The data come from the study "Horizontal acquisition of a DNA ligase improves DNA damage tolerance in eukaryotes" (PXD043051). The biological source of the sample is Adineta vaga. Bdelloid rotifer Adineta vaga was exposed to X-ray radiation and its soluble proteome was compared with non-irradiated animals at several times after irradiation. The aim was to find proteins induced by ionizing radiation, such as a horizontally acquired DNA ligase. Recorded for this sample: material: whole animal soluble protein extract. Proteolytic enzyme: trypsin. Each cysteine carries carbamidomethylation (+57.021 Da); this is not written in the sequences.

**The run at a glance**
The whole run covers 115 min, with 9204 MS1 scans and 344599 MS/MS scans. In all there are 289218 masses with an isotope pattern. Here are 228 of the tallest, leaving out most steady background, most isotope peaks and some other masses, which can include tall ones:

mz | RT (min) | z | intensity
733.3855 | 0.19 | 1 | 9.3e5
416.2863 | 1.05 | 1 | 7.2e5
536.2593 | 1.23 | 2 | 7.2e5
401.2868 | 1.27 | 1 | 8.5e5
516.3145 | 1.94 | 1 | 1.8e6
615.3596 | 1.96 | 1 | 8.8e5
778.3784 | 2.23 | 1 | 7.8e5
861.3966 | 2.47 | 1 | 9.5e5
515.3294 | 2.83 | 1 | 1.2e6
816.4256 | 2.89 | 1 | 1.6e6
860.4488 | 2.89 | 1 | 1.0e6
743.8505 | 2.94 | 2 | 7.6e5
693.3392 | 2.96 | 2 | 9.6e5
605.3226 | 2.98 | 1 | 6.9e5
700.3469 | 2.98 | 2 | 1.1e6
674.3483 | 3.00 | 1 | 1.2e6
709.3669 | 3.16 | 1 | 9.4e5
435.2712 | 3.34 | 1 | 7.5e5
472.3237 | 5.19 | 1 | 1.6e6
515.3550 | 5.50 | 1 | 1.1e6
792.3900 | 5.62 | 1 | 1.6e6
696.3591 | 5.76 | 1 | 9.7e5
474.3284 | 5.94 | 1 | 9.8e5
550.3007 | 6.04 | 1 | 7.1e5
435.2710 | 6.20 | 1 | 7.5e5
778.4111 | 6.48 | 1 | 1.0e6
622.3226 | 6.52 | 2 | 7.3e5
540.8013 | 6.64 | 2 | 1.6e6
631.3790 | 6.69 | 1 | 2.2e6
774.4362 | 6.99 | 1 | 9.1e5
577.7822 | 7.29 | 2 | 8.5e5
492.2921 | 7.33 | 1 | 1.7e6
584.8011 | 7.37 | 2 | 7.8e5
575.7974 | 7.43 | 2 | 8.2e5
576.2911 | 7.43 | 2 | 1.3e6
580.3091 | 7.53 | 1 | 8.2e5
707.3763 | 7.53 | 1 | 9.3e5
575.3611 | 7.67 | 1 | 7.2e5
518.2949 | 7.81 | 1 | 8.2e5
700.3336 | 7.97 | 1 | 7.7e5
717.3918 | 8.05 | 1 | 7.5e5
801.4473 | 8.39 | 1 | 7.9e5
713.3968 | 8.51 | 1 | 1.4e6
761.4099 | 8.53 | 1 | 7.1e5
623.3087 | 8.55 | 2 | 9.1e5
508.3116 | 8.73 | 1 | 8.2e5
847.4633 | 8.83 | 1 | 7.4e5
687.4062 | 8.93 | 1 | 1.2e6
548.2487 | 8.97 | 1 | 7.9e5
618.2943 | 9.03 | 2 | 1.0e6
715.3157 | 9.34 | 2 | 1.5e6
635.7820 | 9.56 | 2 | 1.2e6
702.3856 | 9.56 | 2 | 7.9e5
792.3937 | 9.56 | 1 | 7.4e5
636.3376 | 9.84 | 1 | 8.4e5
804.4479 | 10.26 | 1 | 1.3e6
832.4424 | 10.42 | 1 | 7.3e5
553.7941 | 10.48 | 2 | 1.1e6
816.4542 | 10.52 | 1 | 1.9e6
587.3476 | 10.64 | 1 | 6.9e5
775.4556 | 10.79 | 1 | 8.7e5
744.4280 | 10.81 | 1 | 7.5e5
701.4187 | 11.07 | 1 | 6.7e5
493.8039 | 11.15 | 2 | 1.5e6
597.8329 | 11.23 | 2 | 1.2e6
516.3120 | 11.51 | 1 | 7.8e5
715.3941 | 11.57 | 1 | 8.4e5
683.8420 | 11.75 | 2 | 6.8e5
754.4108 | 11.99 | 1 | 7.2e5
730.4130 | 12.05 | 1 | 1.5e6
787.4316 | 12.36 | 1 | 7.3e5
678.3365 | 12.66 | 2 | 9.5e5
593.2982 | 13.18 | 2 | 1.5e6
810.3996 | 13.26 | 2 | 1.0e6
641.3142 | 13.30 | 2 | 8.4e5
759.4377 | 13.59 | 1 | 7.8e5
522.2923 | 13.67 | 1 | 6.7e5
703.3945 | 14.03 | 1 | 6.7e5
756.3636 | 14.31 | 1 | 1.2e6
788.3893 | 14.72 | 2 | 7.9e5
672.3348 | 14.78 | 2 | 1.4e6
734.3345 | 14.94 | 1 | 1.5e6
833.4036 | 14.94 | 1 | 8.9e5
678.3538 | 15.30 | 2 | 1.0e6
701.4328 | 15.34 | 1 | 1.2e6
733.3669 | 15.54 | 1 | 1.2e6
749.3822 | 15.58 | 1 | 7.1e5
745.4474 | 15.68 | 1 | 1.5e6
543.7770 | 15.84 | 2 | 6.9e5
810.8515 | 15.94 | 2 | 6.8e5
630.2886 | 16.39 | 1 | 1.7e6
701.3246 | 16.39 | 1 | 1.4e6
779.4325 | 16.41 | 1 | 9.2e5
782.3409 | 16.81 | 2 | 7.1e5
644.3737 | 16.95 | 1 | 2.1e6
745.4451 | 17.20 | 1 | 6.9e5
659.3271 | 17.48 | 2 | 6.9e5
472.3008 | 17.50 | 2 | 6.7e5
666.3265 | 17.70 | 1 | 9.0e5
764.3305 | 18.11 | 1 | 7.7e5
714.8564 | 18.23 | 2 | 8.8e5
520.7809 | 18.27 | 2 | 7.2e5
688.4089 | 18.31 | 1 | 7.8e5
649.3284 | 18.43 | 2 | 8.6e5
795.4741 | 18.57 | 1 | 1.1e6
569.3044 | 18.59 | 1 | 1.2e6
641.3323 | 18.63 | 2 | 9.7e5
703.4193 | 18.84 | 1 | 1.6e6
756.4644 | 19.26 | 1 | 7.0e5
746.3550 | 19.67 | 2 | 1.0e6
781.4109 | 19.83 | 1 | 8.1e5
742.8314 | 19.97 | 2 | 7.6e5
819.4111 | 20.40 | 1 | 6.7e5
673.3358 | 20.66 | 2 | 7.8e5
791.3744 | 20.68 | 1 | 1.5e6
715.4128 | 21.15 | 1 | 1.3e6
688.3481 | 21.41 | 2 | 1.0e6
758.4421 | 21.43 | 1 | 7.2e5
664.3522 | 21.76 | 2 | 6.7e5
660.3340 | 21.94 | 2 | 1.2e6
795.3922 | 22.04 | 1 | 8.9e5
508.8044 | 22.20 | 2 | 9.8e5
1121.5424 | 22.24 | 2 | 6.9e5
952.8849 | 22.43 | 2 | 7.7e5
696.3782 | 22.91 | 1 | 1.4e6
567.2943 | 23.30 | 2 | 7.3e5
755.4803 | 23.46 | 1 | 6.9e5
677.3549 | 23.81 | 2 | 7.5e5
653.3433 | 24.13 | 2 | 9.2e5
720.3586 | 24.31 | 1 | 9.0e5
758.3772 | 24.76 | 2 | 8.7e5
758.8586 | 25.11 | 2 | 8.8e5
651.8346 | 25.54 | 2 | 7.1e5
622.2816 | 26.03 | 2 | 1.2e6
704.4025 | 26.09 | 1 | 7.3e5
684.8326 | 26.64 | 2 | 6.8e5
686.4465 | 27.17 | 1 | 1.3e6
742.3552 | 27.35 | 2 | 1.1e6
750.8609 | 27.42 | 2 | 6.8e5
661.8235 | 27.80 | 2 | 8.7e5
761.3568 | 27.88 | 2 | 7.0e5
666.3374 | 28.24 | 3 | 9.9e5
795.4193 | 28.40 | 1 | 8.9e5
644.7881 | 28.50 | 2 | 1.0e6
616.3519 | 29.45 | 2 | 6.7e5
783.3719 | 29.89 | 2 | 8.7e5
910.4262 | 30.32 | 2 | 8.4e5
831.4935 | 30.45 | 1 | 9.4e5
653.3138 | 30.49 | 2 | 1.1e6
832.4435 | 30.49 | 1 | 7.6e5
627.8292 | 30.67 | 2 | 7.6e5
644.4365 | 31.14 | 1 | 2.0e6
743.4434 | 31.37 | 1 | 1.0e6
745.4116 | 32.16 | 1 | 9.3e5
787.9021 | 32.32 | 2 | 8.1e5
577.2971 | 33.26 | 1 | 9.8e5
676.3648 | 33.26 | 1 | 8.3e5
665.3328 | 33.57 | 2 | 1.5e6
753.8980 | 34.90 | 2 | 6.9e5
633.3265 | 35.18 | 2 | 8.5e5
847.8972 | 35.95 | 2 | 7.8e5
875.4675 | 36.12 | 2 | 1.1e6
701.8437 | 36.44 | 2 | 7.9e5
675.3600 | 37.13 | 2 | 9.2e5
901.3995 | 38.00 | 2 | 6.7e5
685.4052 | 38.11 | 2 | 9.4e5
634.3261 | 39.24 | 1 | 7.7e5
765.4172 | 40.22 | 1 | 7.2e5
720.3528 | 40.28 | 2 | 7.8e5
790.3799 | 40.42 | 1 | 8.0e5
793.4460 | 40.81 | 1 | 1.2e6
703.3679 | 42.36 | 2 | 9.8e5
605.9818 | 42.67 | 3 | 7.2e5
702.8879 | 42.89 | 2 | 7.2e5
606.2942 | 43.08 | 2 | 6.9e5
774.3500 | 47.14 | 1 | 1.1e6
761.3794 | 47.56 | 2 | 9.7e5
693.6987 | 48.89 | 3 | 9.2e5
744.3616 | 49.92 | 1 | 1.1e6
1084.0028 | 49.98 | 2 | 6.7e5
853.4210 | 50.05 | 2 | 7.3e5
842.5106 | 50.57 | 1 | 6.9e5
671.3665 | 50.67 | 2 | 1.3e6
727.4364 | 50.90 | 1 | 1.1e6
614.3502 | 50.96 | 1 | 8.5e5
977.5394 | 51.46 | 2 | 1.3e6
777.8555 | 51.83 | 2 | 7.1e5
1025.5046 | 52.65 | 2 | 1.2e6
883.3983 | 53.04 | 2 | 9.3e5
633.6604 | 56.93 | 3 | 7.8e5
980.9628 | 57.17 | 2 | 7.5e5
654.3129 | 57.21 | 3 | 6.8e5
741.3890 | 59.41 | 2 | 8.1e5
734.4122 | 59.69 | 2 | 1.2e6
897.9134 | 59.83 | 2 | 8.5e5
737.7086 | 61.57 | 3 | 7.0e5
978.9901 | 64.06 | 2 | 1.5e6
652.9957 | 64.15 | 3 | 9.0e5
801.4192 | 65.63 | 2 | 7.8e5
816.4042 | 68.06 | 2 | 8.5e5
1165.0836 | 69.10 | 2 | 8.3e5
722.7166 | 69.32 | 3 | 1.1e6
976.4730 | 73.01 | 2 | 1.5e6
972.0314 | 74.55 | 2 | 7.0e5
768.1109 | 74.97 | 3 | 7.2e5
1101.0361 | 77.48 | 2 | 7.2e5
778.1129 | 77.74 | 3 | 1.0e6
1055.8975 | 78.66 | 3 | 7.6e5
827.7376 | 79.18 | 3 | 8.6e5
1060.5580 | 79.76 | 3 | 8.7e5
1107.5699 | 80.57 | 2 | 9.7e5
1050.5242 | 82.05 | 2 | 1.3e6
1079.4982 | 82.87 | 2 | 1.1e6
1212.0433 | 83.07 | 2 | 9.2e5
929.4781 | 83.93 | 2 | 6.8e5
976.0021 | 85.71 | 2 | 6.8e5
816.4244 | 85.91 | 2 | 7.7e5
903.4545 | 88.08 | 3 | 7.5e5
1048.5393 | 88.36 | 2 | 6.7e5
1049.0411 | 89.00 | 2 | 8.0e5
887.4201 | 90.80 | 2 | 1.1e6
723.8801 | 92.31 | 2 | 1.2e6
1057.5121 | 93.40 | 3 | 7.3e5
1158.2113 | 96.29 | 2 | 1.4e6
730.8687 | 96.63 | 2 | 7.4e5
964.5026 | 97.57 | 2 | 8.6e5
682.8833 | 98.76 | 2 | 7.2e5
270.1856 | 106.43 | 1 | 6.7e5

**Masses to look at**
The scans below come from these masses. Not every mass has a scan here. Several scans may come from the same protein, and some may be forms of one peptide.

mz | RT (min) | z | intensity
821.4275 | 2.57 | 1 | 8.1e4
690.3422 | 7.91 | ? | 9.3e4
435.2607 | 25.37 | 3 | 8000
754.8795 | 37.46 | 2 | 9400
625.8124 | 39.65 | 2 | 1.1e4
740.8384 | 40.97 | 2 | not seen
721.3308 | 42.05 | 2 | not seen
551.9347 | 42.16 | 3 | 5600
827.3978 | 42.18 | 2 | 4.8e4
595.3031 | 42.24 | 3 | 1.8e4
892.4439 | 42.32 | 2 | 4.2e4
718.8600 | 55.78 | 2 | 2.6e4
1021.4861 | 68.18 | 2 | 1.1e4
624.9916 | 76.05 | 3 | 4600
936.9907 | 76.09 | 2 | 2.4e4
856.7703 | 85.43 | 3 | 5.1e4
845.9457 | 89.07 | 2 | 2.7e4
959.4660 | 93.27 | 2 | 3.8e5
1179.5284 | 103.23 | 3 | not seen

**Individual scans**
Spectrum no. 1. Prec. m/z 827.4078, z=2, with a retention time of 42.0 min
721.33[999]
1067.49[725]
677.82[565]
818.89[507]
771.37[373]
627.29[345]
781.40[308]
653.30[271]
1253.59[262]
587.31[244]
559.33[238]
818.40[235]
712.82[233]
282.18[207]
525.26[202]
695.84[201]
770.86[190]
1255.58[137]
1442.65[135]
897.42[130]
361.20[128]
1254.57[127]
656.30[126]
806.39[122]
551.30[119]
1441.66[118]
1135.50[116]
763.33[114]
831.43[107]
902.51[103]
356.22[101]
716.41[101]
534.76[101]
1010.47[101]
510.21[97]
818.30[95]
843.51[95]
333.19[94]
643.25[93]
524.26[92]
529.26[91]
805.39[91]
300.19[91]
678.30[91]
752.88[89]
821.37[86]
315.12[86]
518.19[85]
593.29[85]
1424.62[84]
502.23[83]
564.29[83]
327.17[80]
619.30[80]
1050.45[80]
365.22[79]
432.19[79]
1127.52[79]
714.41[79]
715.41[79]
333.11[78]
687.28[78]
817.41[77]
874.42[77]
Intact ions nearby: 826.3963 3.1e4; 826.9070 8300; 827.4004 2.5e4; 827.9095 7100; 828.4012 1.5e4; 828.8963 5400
Ion assignments: y2 (361.20); y3 (524.26); y4 (653.30); y5 (781.40); y7 (1010.47); y8 (1067.49); y9 (1253.59); y9++ (627.29); y10++ (677.82); y11 (1441.66); y11++ (721.33); y12++ (770.86); b3 (300.19); b5 (587.31); y8-NH3 (1050.45); y11-NH3 (1424.62); y11-NH3++ (712.82); b3-H2O (282.18); a5 (559.33); prec-H2O++ (818.40); prec-NH3++ (818.89); internal STWG (432.19)
Peptide: IVSTWGNDKEYWR
Certainty: very high
Could also be: none close

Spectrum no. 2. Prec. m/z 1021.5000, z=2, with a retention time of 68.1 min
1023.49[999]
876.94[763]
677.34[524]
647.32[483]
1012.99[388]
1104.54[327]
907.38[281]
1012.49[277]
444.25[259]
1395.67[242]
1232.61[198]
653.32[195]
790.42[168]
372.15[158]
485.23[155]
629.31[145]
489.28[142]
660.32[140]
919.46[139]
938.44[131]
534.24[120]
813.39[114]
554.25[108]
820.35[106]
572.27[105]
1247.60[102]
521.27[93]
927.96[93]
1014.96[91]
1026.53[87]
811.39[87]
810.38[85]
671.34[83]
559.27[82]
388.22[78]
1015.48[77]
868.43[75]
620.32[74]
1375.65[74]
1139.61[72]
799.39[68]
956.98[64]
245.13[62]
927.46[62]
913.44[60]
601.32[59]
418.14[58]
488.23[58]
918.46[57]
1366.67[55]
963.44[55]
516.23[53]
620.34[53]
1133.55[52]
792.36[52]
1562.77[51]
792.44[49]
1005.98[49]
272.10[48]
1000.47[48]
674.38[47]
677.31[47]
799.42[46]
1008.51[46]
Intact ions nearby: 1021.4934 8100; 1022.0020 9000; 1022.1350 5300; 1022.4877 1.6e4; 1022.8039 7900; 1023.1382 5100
Ion assignments: y3 (388.22); y4 (489.28); y5 (620.32); y6 (677.34); y7 (790.42); y8 (919.46); y10 (1104.54); y11 (1232.61); y12 (1395.67); y15++ (876.94); y16++ (927.46); b5 (534.24); b6 (647.32); b7 (810.38); b8 (938.44); y6-NH3 (660.32); y15-NH3++ (868.43); y16-H2O++ (918.46); b3-H2O (272.10); b5-H2O (516.23); b6-H2O (629.31); b7-H2O (792.36); prec-H2O++ (1012.49); prec-NH3++ (1012.99); internal PF (245.13); internal PFIY (521.27); y16++ iso1 (927.96)
Peptide: MGTPFIYQGQEIGMTNVR
Certainty: very high
Could also be: none close

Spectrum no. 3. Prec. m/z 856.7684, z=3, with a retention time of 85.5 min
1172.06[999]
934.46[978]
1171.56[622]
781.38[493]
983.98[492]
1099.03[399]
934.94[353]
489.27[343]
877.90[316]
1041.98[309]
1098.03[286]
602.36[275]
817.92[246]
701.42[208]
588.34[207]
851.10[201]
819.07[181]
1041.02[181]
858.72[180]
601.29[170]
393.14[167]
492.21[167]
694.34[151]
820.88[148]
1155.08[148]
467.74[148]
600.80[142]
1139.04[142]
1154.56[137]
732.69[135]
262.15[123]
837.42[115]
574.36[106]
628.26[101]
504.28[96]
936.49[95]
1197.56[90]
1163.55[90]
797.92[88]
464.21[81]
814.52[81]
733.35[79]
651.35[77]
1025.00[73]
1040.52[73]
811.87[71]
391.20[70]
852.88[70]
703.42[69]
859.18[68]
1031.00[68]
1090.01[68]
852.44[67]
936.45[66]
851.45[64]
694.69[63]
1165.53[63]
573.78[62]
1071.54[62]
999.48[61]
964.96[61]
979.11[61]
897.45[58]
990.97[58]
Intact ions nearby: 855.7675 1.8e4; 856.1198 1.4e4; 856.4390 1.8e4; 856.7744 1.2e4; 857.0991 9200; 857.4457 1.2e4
Ion assignments: y2 (262.15); y3 (391.20); y4 (504.28); y5 (651.35); y6 (837.42); y7++ (467.74); y8 (1071.54); y9++ (600.80); y13++ (820.88); y14++ (877.90); y16++ (983.98); y17++ (1040.52); y18++ (1098.03); y19++ (1171.56); y19+++ (781.38); y20+++ (819.07); b4 (489.27); b5 (602.36); b6 (701.42); b7 (814.52); b14++ (817.92); y13-H2O++ (811.87); a5 (574.36); prec-NH3+++ (851.10); y19++ iso1 (1172.06)
Peptide: IIFDLVLNHTSDEHPWFIESR
Certainty: very high
Could also be: none close

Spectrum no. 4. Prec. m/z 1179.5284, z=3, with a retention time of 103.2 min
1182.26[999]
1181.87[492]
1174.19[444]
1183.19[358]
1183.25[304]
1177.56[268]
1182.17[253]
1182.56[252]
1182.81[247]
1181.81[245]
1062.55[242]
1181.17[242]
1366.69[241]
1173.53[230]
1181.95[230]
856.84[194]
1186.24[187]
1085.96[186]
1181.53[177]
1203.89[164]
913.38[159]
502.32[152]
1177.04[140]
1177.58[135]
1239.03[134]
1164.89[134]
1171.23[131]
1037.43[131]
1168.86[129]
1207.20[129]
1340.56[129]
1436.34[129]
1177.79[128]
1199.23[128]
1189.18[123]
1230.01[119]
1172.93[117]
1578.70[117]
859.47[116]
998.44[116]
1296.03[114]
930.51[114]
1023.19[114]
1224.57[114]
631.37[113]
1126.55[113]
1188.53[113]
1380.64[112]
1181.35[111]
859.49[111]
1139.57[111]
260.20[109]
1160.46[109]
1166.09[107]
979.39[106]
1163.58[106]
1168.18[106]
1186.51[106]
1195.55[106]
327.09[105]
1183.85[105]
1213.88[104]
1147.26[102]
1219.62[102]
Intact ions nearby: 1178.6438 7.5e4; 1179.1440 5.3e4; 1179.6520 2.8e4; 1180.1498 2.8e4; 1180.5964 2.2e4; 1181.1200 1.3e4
Ion assignments: none
Peptide: no reliable match

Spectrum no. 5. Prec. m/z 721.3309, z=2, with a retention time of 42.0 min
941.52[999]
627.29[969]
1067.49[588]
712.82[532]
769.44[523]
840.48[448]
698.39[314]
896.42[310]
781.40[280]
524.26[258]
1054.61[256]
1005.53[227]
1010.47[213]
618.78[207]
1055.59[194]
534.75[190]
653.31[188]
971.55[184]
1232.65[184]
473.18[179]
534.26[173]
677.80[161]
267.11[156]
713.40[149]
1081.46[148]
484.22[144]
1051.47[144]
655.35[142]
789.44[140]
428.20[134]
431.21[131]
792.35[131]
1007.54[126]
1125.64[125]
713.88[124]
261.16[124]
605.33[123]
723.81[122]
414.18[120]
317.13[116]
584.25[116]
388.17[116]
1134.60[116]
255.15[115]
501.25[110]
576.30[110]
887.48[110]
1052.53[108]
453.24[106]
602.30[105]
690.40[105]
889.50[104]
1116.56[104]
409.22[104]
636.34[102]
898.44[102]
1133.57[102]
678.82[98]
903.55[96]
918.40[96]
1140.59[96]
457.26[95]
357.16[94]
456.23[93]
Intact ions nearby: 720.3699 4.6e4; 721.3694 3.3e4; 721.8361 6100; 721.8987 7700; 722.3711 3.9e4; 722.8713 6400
Compared with scan 1, this peptide measures about 212.15 Da lighter. The peaks in common include that scan's y3, y4, y5, y7, y8, y9++ and y10++.
Ion assignments: y3 (524.26); y4 (653.31); y5 (781.40); y6 (896.42); y7 (1010.47); y8 (1067.49); y9++ (627.29); y10++ (677.80); b8 (918.40); b9 (1081.46); y9-NH3++ (618.78); b3-H2O (357.16); b4-H2O (414.18); prec-NH3++ (712.82); internal WGND (473.18)
Peptide: STWGNDKEYWR
Certainty: very high
Could also be: none close

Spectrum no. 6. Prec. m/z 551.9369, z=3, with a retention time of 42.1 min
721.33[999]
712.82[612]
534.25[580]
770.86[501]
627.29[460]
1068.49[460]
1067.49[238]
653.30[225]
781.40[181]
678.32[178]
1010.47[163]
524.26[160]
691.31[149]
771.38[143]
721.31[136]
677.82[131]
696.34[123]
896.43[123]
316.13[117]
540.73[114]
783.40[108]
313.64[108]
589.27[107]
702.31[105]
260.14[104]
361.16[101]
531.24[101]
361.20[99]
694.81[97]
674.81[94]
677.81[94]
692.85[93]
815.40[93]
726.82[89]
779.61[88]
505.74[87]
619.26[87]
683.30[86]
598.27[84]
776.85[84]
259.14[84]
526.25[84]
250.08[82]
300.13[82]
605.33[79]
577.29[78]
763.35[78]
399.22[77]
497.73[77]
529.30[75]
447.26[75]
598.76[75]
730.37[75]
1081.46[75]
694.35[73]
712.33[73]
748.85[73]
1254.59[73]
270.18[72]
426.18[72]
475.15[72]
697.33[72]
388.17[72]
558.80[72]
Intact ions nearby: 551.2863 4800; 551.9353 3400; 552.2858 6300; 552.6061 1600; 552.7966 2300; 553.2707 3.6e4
The same neutral mass as scan 1, in a different charge state and at about the same time. The peaks in common include that scan's y4, y5, y7, y8, y9++, y10++, y11++ and y12++.
Ion assignments: y2 (361.20); y3 (524.26); y4 (653.30); y5 (781.40); y6 (896.43); y7 (1010.47); y7++ (505.74); y8 (1067.49); y8++ (534.25); y9++ (627.29); y10++ (677.81); y11++ (721.33); y12++ (770.86); y11-H2O++ (712.33); y11-NH3++ (712.82)
Peptide: IVSTWGNDKEYWR
Certainty: very high
Could also be: none close

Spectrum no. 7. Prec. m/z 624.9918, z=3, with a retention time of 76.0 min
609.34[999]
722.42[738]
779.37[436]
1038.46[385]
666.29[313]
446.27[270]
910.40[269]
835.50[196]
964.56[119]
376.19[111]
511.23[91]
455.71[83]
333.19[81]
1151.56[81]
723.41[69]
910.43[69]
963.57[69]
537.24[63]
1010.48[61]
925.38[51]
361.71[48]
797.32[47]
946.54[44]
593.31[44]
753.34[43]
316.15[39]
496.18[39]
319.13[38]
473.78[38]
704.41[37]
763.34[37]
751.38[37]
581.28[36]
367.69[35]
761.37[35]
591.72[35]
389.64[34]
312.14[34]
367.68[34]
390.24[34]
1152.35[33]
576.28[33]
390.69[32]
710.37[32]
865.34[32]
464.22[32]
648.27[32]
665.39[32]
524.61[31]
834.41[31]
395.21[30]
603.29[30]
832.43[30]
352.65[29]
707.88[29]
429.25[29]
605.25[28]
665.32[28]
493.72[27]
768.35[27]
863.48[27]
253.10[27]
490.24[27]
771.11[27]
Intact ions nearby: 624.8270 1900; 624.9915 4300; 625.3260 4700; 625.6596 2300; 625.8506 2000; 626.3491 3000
Ion assignments: y3 (333.19); y4 (446.27); y5 (609.34); y6 (722.42); y6++ (361.71); y7 (835.50); y8 (963.57); b5 (537.24); b6 (666.29); b7 (779.37); b8 (910.40); b8++ (455.71); b9 (1038.46); b10 (1151.56); b10++ (576.28); y4-NH3 (429.25); y6-H2O (704.41); y8-NH3 (946.54); y8-NH3++ (473.78); b6-H2O (648.27); b7-H2O (761.37); b9-NH3++ (511.23); a7 (751.38); a9 (1010.48); internal IIY (390.24); internal DHNE (496.18)
Peptide: GIDHNEIMQIIYITGR
Certainty: very high
Could also be: none close

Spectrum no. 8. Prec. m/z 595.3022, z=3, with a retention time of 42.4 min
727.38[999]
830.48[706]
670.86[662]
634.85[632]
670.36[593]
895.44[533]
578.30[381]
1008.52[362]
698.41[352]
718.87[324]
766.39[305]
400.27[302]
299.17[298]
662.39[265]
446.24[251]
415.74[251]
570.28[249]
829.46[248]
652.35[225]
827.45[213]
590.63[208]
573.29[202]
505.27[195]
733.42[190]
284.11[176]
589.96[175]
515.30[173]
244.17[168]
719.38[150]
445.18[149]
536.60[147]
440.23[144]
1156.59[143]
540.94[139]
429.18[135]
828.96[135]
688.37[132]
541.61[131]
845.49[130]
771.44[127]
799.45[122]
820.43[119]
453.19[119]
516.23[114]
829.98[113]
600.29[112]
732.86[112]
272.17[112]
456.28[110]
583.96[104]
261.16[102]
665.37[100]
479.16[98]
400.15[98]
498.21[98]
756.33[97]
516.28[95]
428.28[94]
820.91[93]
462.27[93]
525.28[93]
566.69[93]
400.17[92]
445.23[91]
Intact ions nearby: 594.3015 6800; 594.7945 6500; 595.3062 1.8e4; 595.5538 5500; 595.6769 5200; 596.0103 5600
Ion assignments: y2 (272.17); y3 (400.27); y4 (515.30); y5 (652.35); y6 (766.39); y7 (895.44); y8 (1008.52); y9++ (578.30); y10++ (634.85); y11++ (670.36); y12++ (727.38); y13++ (820.43); b4 (445.18); b5 (516.23); y12-NH3++ (718.87); b5-H2O (498.21); internal NAL (299.17); y11++ iso1 (670.86)
Peptide: SGWNALFIENHDKPR
Certainty: very high
Could also be: none close

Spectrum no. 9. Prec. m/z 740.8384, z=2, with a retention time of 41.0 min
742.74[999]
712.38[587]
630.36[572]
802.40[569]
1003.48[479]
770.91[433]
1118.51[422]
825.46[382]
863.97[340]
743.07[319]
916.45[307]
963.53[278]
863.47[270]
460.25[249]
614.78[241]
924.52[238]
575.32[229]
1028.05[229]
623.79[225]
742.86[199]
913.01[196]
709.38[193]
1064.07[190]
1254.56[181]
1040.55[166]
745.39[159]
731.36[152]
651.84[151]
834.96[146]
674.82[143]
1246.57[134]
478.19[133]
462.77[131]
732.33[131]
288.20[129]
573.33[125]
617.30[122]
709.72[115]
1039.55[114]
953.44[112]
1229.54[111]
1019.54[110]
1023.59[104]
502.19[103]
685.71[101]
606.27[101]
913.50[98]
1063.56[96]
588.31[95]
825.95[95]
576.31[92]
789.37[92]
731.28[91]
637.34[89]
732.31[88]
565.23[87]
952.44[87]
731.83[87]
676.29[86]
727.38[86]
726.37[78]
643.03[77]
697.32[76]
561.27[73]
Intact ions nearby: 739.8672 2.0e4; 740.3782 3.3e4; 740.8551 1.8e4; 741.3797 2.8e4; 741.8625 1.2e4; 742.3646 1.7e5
Ion assignments: y2 (288.20); y4 (460.25); y5 (573.33); y6 (630.36); y7 (745.39); y8 (802.40); y9 (916.45); y10 (1003.48); y11 (1118.51); y12 (1246.57); y12++ (623.79); y13++ (697.32); b4 (478.19); b5 (565.23); y7-H2O (727.38); y12-NH3 (1229.54); y12-H2O++ (614.78); prec-H2O++ (731.83); prec-NH3++ (732.33)
Peptide: SFQDSNGDGIGDIR
Certainty: very high
Could also be: none close

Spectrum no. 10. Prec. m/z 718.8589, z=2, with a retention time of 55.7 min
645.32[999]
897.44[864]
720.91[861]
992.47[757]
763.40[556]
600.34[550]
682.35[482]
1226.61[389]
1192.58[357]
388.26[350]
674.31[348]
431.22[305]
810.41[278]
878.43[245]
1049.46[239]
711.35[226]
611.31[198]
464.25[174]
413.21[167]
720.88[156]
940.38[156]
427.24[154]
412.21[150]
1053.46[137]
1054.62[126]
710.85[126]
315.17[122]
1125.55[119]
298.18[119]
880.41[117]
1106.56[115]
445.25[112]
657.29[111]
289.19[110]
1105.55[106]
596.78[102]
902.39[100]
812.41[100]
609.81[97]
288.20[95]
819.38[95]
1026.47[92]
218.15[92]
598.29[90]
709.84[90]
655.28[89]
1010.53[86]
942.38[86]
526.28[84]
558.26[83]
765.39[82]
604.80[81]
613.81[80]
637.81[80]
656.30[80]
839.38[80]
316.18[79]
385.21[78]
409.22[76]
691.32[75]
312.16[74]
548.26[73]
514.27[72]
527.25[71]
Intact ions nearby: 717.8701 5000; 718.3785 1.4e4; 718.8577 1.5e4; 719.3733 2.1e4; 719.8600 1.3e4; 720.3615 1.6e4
Ion assignments: y2 (218.15); y3 (289.19); y4 (388.26); y6 (600.34); y7 (763.40); y8 (878.43); y9 (992.47); y10 (1105.55); y11 (1192.58); y12++ (645.32); b4 (445.25); b6 (674.31); b9 (1049.46); b4-H2O (427.24); b6-H2O (656.30); b6-NH3 (657.29); b7-H2O (819.38); prec-H2O++ (709.84); internal PSI (298.18); internal PDV (312.16); internal PSIND (527.25); y10 iso1 (1106.56)
Peptide: FPSINDYPDVAAK
Certainty: very high
Could also be: none close

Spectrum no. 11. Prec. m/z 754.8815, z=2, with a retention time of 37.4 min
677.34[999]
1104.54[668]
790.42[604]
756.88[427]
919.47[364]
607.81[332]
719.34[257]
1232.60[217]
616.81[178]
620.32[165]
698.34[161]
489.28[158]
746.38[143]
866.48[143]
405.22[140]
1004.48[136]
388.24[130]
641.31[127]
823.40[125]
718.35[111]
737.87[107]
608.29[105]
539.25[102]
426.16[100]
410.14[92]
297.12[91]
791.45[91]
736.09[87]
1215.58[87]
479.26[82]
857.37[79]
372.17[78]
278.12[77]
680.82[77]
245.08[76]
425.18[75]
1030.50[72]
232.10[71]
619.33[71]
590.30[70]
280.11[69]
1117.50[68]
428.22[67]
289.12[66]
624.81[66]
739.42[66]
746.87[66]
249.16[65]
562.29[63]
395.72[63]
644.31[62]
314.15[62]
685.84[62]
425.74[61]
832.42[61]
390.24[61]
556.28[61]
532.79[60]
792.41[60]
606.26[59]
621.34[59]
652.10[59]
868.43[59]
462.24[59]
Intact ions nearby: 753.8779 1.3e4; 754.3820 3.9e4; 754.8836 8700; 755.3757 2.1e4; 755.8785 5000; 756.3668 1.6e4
Relative to scan 2, this peptide measures about 533.24 Da lighter. Shared peaks include scan 2's y4, y5, y6, y7, y8, y10 and y11. Moved by the same mass: scan 2's b8 to 405.22 (b3 here).
Ion assignments: y3 (388.24); y4 (489.28); y5 (620.32); y6 (677.34); y7 (790.42); y7++ (395.72); y8 (919.47); y10 (1104.54); y11 (1232.60); y11++ (616.81); y12++ (698.34); b3 (405.22); b4 (462.24); b5 (590.30); b6 (719.34); b7 (832.42); y9-NH3 (1030.50); y11-NH3 (1215.58); y11-H2O++ (607.81); y11-NH3++ (608.29); a2 (249.16); prec-NH3++ (746.38); internal QGQ (314.15); internal GQEI (428.22)
Peptide: IYQGQEIGMTNVR
Certainty: very high
Could also be: none close

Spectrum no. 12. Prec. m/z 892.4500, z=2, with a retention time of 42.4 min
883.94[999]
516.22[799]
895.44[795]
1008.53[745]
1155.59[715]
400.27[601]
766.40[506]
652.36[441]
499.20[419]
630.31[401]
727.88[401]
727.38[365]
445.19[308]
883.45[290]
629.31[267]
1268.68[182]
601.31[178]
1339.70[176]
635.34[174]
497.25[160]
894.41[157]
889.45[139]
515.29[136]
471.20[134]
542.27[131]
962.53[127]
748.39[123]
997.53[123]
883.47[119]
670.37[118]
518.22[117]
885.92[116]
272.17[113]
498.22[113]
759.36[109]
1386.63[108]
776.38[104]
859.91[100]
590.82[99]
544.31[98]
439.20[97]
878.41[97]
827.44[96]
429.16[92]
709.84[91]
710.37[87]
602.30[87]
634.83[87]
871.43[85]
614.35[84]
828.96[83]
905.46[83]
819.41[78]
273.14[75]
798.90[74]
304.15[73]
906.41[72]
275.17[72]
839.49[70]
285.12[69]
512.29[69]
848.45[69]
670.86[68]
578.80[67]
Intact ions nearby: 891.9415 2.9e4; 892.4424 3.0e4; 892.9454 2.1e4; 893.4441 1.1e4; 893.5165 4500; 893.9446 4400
Same neutral mass as scan 8, at another charge and at about the same time. Shared peaks include that scan's y4, y5, y6, y7, y8, y10++, y11++ and y12++.
Ion assignments: y2 (272.17); y3 (400.27); y4 (515.29); y5 (652.36); y6 (766.40); y7 (895.44); y8 (1008.53); y9 (1155.59); y10 (1268.68); y10++ (634.83); y11 (1339.70); y11++ (670.37); y12++ (727.38); b4 (445.19); b5 (516.22); b6 (629.31); b7 (776.38); b8 (889.45); y6-H2O (748.39); y7-NH3 (878.41); b5-H2O (498.22); b5-NH3 (499.20); b7-NH3 (759.36); a6 (601.31); prec-H2O++ (883.45); prec-NH3++ (883.94); y12++ iso1 (727.88)
Peptide: SGWNALFIENHDKPR
Certainty: very high
Could also be: none close

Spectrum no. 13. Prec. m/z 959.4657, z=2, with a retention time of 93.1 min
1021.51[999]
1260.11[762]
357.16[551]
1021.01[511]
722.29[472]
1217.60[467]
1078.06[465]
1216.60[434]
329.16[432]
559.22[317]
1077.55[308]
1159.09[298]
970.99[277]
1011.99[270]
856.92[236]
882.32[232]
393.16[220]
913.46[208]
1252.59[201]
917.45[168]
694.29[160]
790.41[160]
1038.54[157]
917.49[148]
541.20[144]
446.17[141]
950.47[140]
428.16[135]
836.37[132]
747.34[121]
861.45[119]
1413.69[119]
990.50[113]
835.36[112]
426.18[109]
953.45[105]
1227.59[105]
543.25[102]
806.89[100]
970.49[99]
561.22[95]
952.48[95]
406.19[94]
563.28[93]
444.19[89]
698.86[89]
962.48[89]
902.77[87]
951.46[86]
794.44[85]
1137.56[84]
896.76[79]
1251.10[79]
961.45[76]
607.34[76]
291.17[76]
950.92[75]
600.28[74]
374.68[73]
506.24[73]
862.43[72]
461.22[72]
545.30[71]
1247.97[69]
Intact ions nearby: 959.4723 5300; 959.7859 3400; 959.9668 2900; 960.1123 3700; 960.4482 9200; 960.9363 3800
Ion assignments: y6 (790.41); y7 (861.45); y8 (990.50); y9 (1137.56); b3 (393.16); b4 (506.24); prec-H2O++ (950.47)
Peptide: FNMIFQFEATNLWEK
Certainty: high
Could also be: none close

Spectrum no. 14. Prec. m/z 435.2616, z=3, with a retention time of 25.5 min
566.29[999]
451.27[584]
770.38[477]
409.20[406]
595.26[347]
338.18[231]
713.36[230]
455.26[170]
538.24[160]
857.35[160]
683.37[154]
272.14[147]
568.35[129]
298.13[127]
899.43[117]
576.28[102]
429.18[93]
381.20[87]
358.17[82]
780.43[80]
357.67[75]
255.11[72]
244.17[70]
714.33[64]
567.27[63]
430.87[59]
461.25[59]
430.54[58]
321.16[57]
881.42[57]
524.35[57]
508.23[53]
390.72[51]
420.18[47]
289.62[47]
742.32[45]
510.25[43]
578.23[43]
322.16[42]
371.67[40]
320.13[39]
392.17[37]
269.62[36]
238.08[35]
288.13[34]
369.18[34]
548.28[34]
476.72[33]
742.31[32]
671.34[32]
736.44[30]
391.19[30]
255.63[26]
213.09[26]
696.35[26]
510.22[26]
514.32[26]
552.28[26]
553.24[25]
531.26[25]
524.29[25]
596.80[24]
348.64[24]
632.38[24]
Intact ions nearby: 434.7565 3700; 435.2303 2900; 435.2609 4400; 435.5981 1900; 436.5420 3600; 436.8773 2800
Ion assignments: y2 (244.17); y4 (455.26); y5 (568.35); y6 (683.37); y7 (780.43); y7++ (390.72); y10++ (524.29); b5 (524.35); b7 (736.44)
Peptide: KKPGLPDLPNPK
Certainty: moderate
Could also be: none close

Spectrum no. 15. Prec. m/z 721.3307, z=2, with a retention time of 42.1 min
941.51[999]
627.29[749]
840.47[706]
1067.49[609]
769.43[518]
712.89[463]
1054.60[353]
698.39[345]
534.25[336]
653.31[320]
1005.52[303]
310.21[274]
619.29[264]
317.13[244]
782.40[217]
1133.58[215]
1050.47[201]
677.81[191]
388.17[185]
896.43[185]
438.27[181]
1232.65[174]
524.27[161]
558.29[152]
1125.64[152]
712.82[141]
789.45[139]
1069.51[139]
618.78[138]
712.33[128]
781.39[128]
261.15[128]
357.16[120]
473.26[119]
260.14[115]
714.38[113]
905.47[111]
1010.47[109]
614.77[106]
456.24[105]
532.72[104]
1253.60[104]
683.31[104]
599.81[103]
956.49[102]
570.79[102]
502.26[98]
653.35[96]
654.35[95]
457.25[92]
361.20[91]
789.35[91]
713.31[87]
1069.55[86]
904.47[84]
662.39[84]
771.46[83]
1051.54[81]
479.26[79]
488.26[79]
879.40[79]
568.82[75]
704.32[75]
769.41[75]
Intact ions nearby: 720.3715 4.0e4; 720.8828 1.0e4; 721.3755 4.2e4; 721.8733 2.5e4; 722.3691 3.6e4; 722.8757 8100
Same precursor as scan 5 and at about the same time. Recurring here: that scan's y3, y4, y5, y6, y7, y8, y9++ and y10++.
Ion assignments: y2 (361.20); y3 (524.27); y4 (653.31); y5 (781.39); y6 (896.43); y7 (1010.47); y8 (1067.49); y8++ (534.25); y9++ (627.29); y10++ (677.81); b7 (789.35); y6-NH3 (879.40); y8-NH3 (1050.47); y9-NH3++ (618.78); b3-H2O (357.16); b9-NH3++ (532.72); prec-H2O++ (712.33); prec-NH3++ (712.82)
Peptide: STWGNDKEYWR
Certainty: very high
Could also be: none close

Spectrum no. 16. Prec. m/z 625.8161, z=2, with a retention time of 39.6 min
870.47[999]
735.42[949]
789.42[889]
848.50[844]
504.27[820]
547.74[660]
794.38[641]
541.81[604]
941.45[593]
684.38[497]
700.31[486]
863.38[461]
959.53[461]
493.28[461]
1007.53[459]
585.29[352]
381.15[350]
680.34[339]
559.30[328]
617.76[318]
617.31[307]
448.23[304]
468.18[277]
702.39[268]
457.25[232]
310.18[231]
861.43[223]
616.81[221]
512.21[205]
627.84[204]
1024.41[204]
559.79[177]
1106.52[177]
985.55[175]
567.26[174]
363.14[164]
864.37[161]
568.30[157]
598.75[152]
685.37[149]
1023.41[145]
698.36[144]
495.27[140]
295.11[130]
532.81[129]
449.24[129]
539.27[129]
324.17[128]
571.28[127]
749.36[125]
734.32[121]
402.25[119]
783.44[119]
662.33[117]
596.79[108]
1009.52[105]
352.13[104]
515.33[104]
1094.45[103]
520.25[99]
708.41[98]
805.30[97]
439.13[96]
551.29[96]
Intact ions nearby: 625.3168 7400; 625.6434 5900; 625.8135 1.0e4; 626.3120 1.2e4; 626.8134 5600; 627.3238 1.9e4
Ion assignments: y2 (310.18); y3 (457.25); y4 (571.28); y5 (684.38); y6 (783.44); y7 (870.47); y8 (1007.53); y8++ (504.27); y9++ (568.30); b3 (381.15); b4 (468.18); b5 (567.26); b6 (680.34); b7 (794.38); b8 (941.45); y8-H2O++ (495.27); y9-H2O++ (559.30); y9-NH3++ (559.79); b3-H2O (363.14); b6-H2O (662.33); prec-H2O++ (616.81); prec-NH3++ (617.31); internal HSV (324.17)
Peptide: DQHSVLNFYK
Certainty: very high
Could also be: none close

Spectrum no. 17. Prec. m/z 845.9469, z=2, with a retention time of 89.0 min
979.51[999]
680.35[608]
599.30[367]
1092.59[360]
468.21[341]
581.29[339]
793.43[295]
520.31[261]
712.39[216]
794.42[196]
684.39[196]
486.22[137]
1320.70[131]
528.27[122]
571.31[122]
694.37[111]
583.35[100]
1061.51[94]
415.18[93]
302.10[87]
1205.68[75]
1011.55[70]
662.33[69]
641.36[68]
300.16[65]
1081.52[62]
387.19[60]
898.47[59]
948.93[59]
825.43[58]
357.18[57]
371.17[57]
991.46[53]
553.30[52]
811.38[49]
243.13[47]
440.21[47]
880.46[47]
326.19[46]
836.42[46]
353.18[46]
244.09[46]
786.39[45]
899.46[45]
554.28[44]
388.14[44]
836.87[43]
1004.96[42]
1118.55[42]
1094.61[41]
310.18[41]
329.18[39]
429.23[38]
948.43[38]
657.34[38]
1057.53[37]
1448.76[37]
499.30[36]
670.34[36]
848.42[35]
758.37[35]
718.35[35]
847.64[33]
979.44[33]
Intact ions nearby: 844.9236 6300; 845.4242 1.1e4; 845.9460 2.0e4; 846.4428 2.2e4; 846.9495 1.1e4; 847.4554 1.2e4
Ion assignments: y2 (310.18); y4 (520.31); y5 (680.35); y6 (793.43); y7 (979.51); y8 (1092.59); y9 (1205.68); y10 (1320.70); y12 (1448.76); b2 (243.13); b3 (300.16); b5 (486.22); b6 (599.30); b7 (712.39); b8 (898.47); b9 (1011.55); b4-H2O (353.18); b5-H2O (468.21); b6-H2O (581.29); b7-H2O (694.37); b8-H2O (880.46); a6 (571.31); a7 (684.39); internal GAD (244.09); internal LGAD (357.18); internal ICP (371.17)
Peptide: ELGADLIWICPIYK
Certainty: very high
Could also be: none close

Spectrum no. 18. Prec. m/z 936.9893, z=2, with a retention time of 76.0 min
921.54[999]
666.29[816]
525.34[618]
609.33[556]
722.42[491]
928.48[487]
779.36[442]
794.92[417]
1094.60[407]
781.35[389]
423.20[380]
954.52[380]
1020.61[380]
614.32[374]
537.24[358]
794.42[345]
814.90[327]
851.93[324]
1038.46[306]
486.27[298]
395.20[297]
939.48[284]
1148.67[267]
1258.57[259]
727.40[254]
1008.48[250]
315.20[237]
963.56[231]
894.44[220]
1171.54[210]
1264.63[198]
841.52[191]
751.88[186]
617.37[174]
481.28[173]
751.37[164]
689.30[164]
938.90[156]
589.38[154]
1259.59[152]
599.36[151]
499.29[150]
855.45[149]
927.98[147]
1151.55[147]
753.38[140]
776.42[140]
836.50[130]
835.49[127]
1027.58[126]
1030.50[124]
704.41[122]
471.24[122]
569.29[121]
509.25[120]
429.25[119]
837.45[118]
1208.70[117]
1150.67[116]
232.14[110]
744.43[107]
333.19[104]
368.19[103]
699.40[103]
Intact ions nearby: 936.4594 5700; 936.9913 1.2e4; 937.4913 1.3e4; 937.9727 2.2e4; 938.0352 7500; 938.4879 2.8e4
The same neutral mass as scan 7, at another charge and at about the same time. Shared peaks include that scan's b7, b9, b10, y3, y5, y6, y7 and y8.
Ion assignments: y2 (232.14); y3 (333.19); y5 (609.33); y6 (722.42); y7 (835.49); y8 (963.56); y9 (1094.60); y13++ (794.42); y14++ (851.93); b4 (423.20); b5 (537.24); b6 (666.29); b7 (779.36); b9 (1038.46); b10 (1151.55); b11 (1264.63); y4-NH3 (429.25); y6-H2O (704.41); a4 (395.20); a5 (509.25); a7 (751.37); prec-H2O++ (927.98); prec-NH3++ (928.48); internal IMQI (486.27); y13++ iso1 (794.92); y7 iso1 (836.50)
Peptide: GIDHNEIMQIIYITGR
Certainty: very high
Could also be: none close

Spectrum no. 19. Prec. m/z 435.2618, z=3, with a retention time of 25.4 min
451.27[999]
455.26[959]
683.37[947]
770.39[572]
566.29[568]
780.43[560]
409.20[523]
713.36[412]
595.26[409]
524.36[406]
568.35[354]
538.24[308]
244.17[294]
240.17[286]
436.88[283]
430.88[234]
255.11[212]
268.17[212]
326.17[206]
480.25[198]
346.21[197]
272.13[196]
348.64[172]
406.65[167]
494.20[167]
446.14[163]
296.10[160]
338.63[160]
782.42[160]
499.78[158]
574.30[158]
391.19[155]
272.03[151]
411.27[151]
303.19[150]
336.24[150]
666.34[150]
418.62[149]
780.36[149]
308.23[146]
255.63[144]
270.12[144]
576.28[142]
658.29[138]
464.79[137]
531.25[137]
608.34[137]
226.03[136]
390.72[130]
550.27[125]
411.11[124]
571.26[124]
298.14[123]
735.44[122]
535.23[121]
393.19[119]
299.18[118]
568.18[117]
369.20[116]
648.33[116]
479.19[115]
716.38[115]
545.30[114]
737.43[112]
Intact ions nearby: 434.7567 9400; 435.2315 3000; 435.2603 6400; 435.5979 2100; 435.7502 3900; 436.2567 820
Ion assignments: y2 (244.17); y4 (455.26); y5 (568.35); y6 (683.37); y7 (780.43); y7++ (390.72); b4 (411.27); b5 (524.36); y6-NH3 (666.34); b2-NH3 (240.17); b3-H2O (336.24); b9-H2O++ (464.79); internal PGL (268.17); internal LPD (326.17)
Peptide: KKPGLPDLPNPK
Certainty: high
Could also be: none close

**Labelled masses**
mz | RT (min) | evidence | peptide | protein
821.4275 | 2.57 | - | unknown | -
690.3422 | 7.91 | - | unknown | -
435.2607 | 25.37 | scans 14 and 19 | KKPGLPDLPNPK | Glycosyl hydrolase family 13 catalytic domain-containing protein (A0A814UXT9)
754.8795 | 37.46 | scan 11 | IYQGQEIGMTNVR | Glycosyl hydrolase family 13 catalytic domain-containing protein (A0A814UXT9)
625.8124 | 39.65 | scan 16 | DQHSVLNFYK | Glycosyl hydrolase family 13 catalytic domain-containing protein (A0A814UXT9)
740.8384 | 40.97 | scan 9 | SFQDSNGDGIGDIR | Glycosyl hydrolase family 13 catalytic domain-containing protein (A0A814UXT9)
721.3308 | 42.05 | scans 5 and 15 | STWGNDKEYWR | a variant or close relative of Glycosyl hydrolase family 13 catalytic domain-containing protein (A0A814UXT9)
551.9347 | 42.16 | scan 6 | IVSTWGNDKEYWR | a variant or close relative of Glycosyl hydrolase family 13 catalytic domain-containing protein (A0A814UXT9)
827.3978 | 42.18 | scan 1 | IVSTWGNDKEYWR | a variant or close relative of Glycosyl hydrolase family 13 catalytic domain-containing protein (A0A814UXT9)
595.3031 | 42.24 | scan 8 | SGWNALFIENHDKPR | Glycosyl hydrolase family 13 catalytic domain-containing protein (A0A814UXT9)
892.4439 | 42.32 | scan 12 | SGWNALFIENHDKPR | Glycosyl hydrolase family 13 catalytic domain-containing protein (A0A814UXT9)
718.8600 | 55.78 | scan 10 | FPSINDYPDVAAK | Glycosyl hydrolase family 13 catalytic domain-containing protein (A0A814UXT9)
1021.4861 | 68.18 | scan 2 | MGTPFIYQGQEIGMTNVR | Glycosyl hydrolase family 13 catalytic domain-containing protein (A0A814UXT9)
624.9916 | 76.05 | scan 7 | GIDHNEIMQIIYITGR | Glycosyl hydrolase family 13 catalytic domain-containing protein (A0A814UXT9)
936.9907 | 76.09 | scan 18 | GIDHNEIMQIIYITGR | Glycosyl hydrolase family 13 catalytic domain-containing protein (A0A814UXT9)
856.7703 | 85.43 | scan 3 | IIFDLVLNHTSDEHPWFIESR | Glycosyl hydrolase family 13 catalytic domain-containing protein (A0A814UXT9)
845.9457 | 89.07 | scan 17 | ELGADLIWICPIYK | Glycosyl hydrolase family 13 catalytic domain-containing protein (A0A814UXT9)
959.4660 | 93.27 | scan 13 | FNMIFQFEATNLWEK | Glycosyl hydrolase family 13 catalytic domain-containing protein (A0A814UXT9)
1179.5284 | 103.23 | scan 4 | unknown | -

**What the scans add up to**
- Scans 1, 2, 3, 5, 6, 7, 8, 9, 10, 11, 12, 13, 15, 16, 17, 18 and 19: 13 peptides of Glycosyl hydrolase family 13 catalytic domain-containing protein (EDS130_LOCUS24219, A0A814UXT9, Adineta ricciae) or of its close relatives. Scan 14 may belong here too.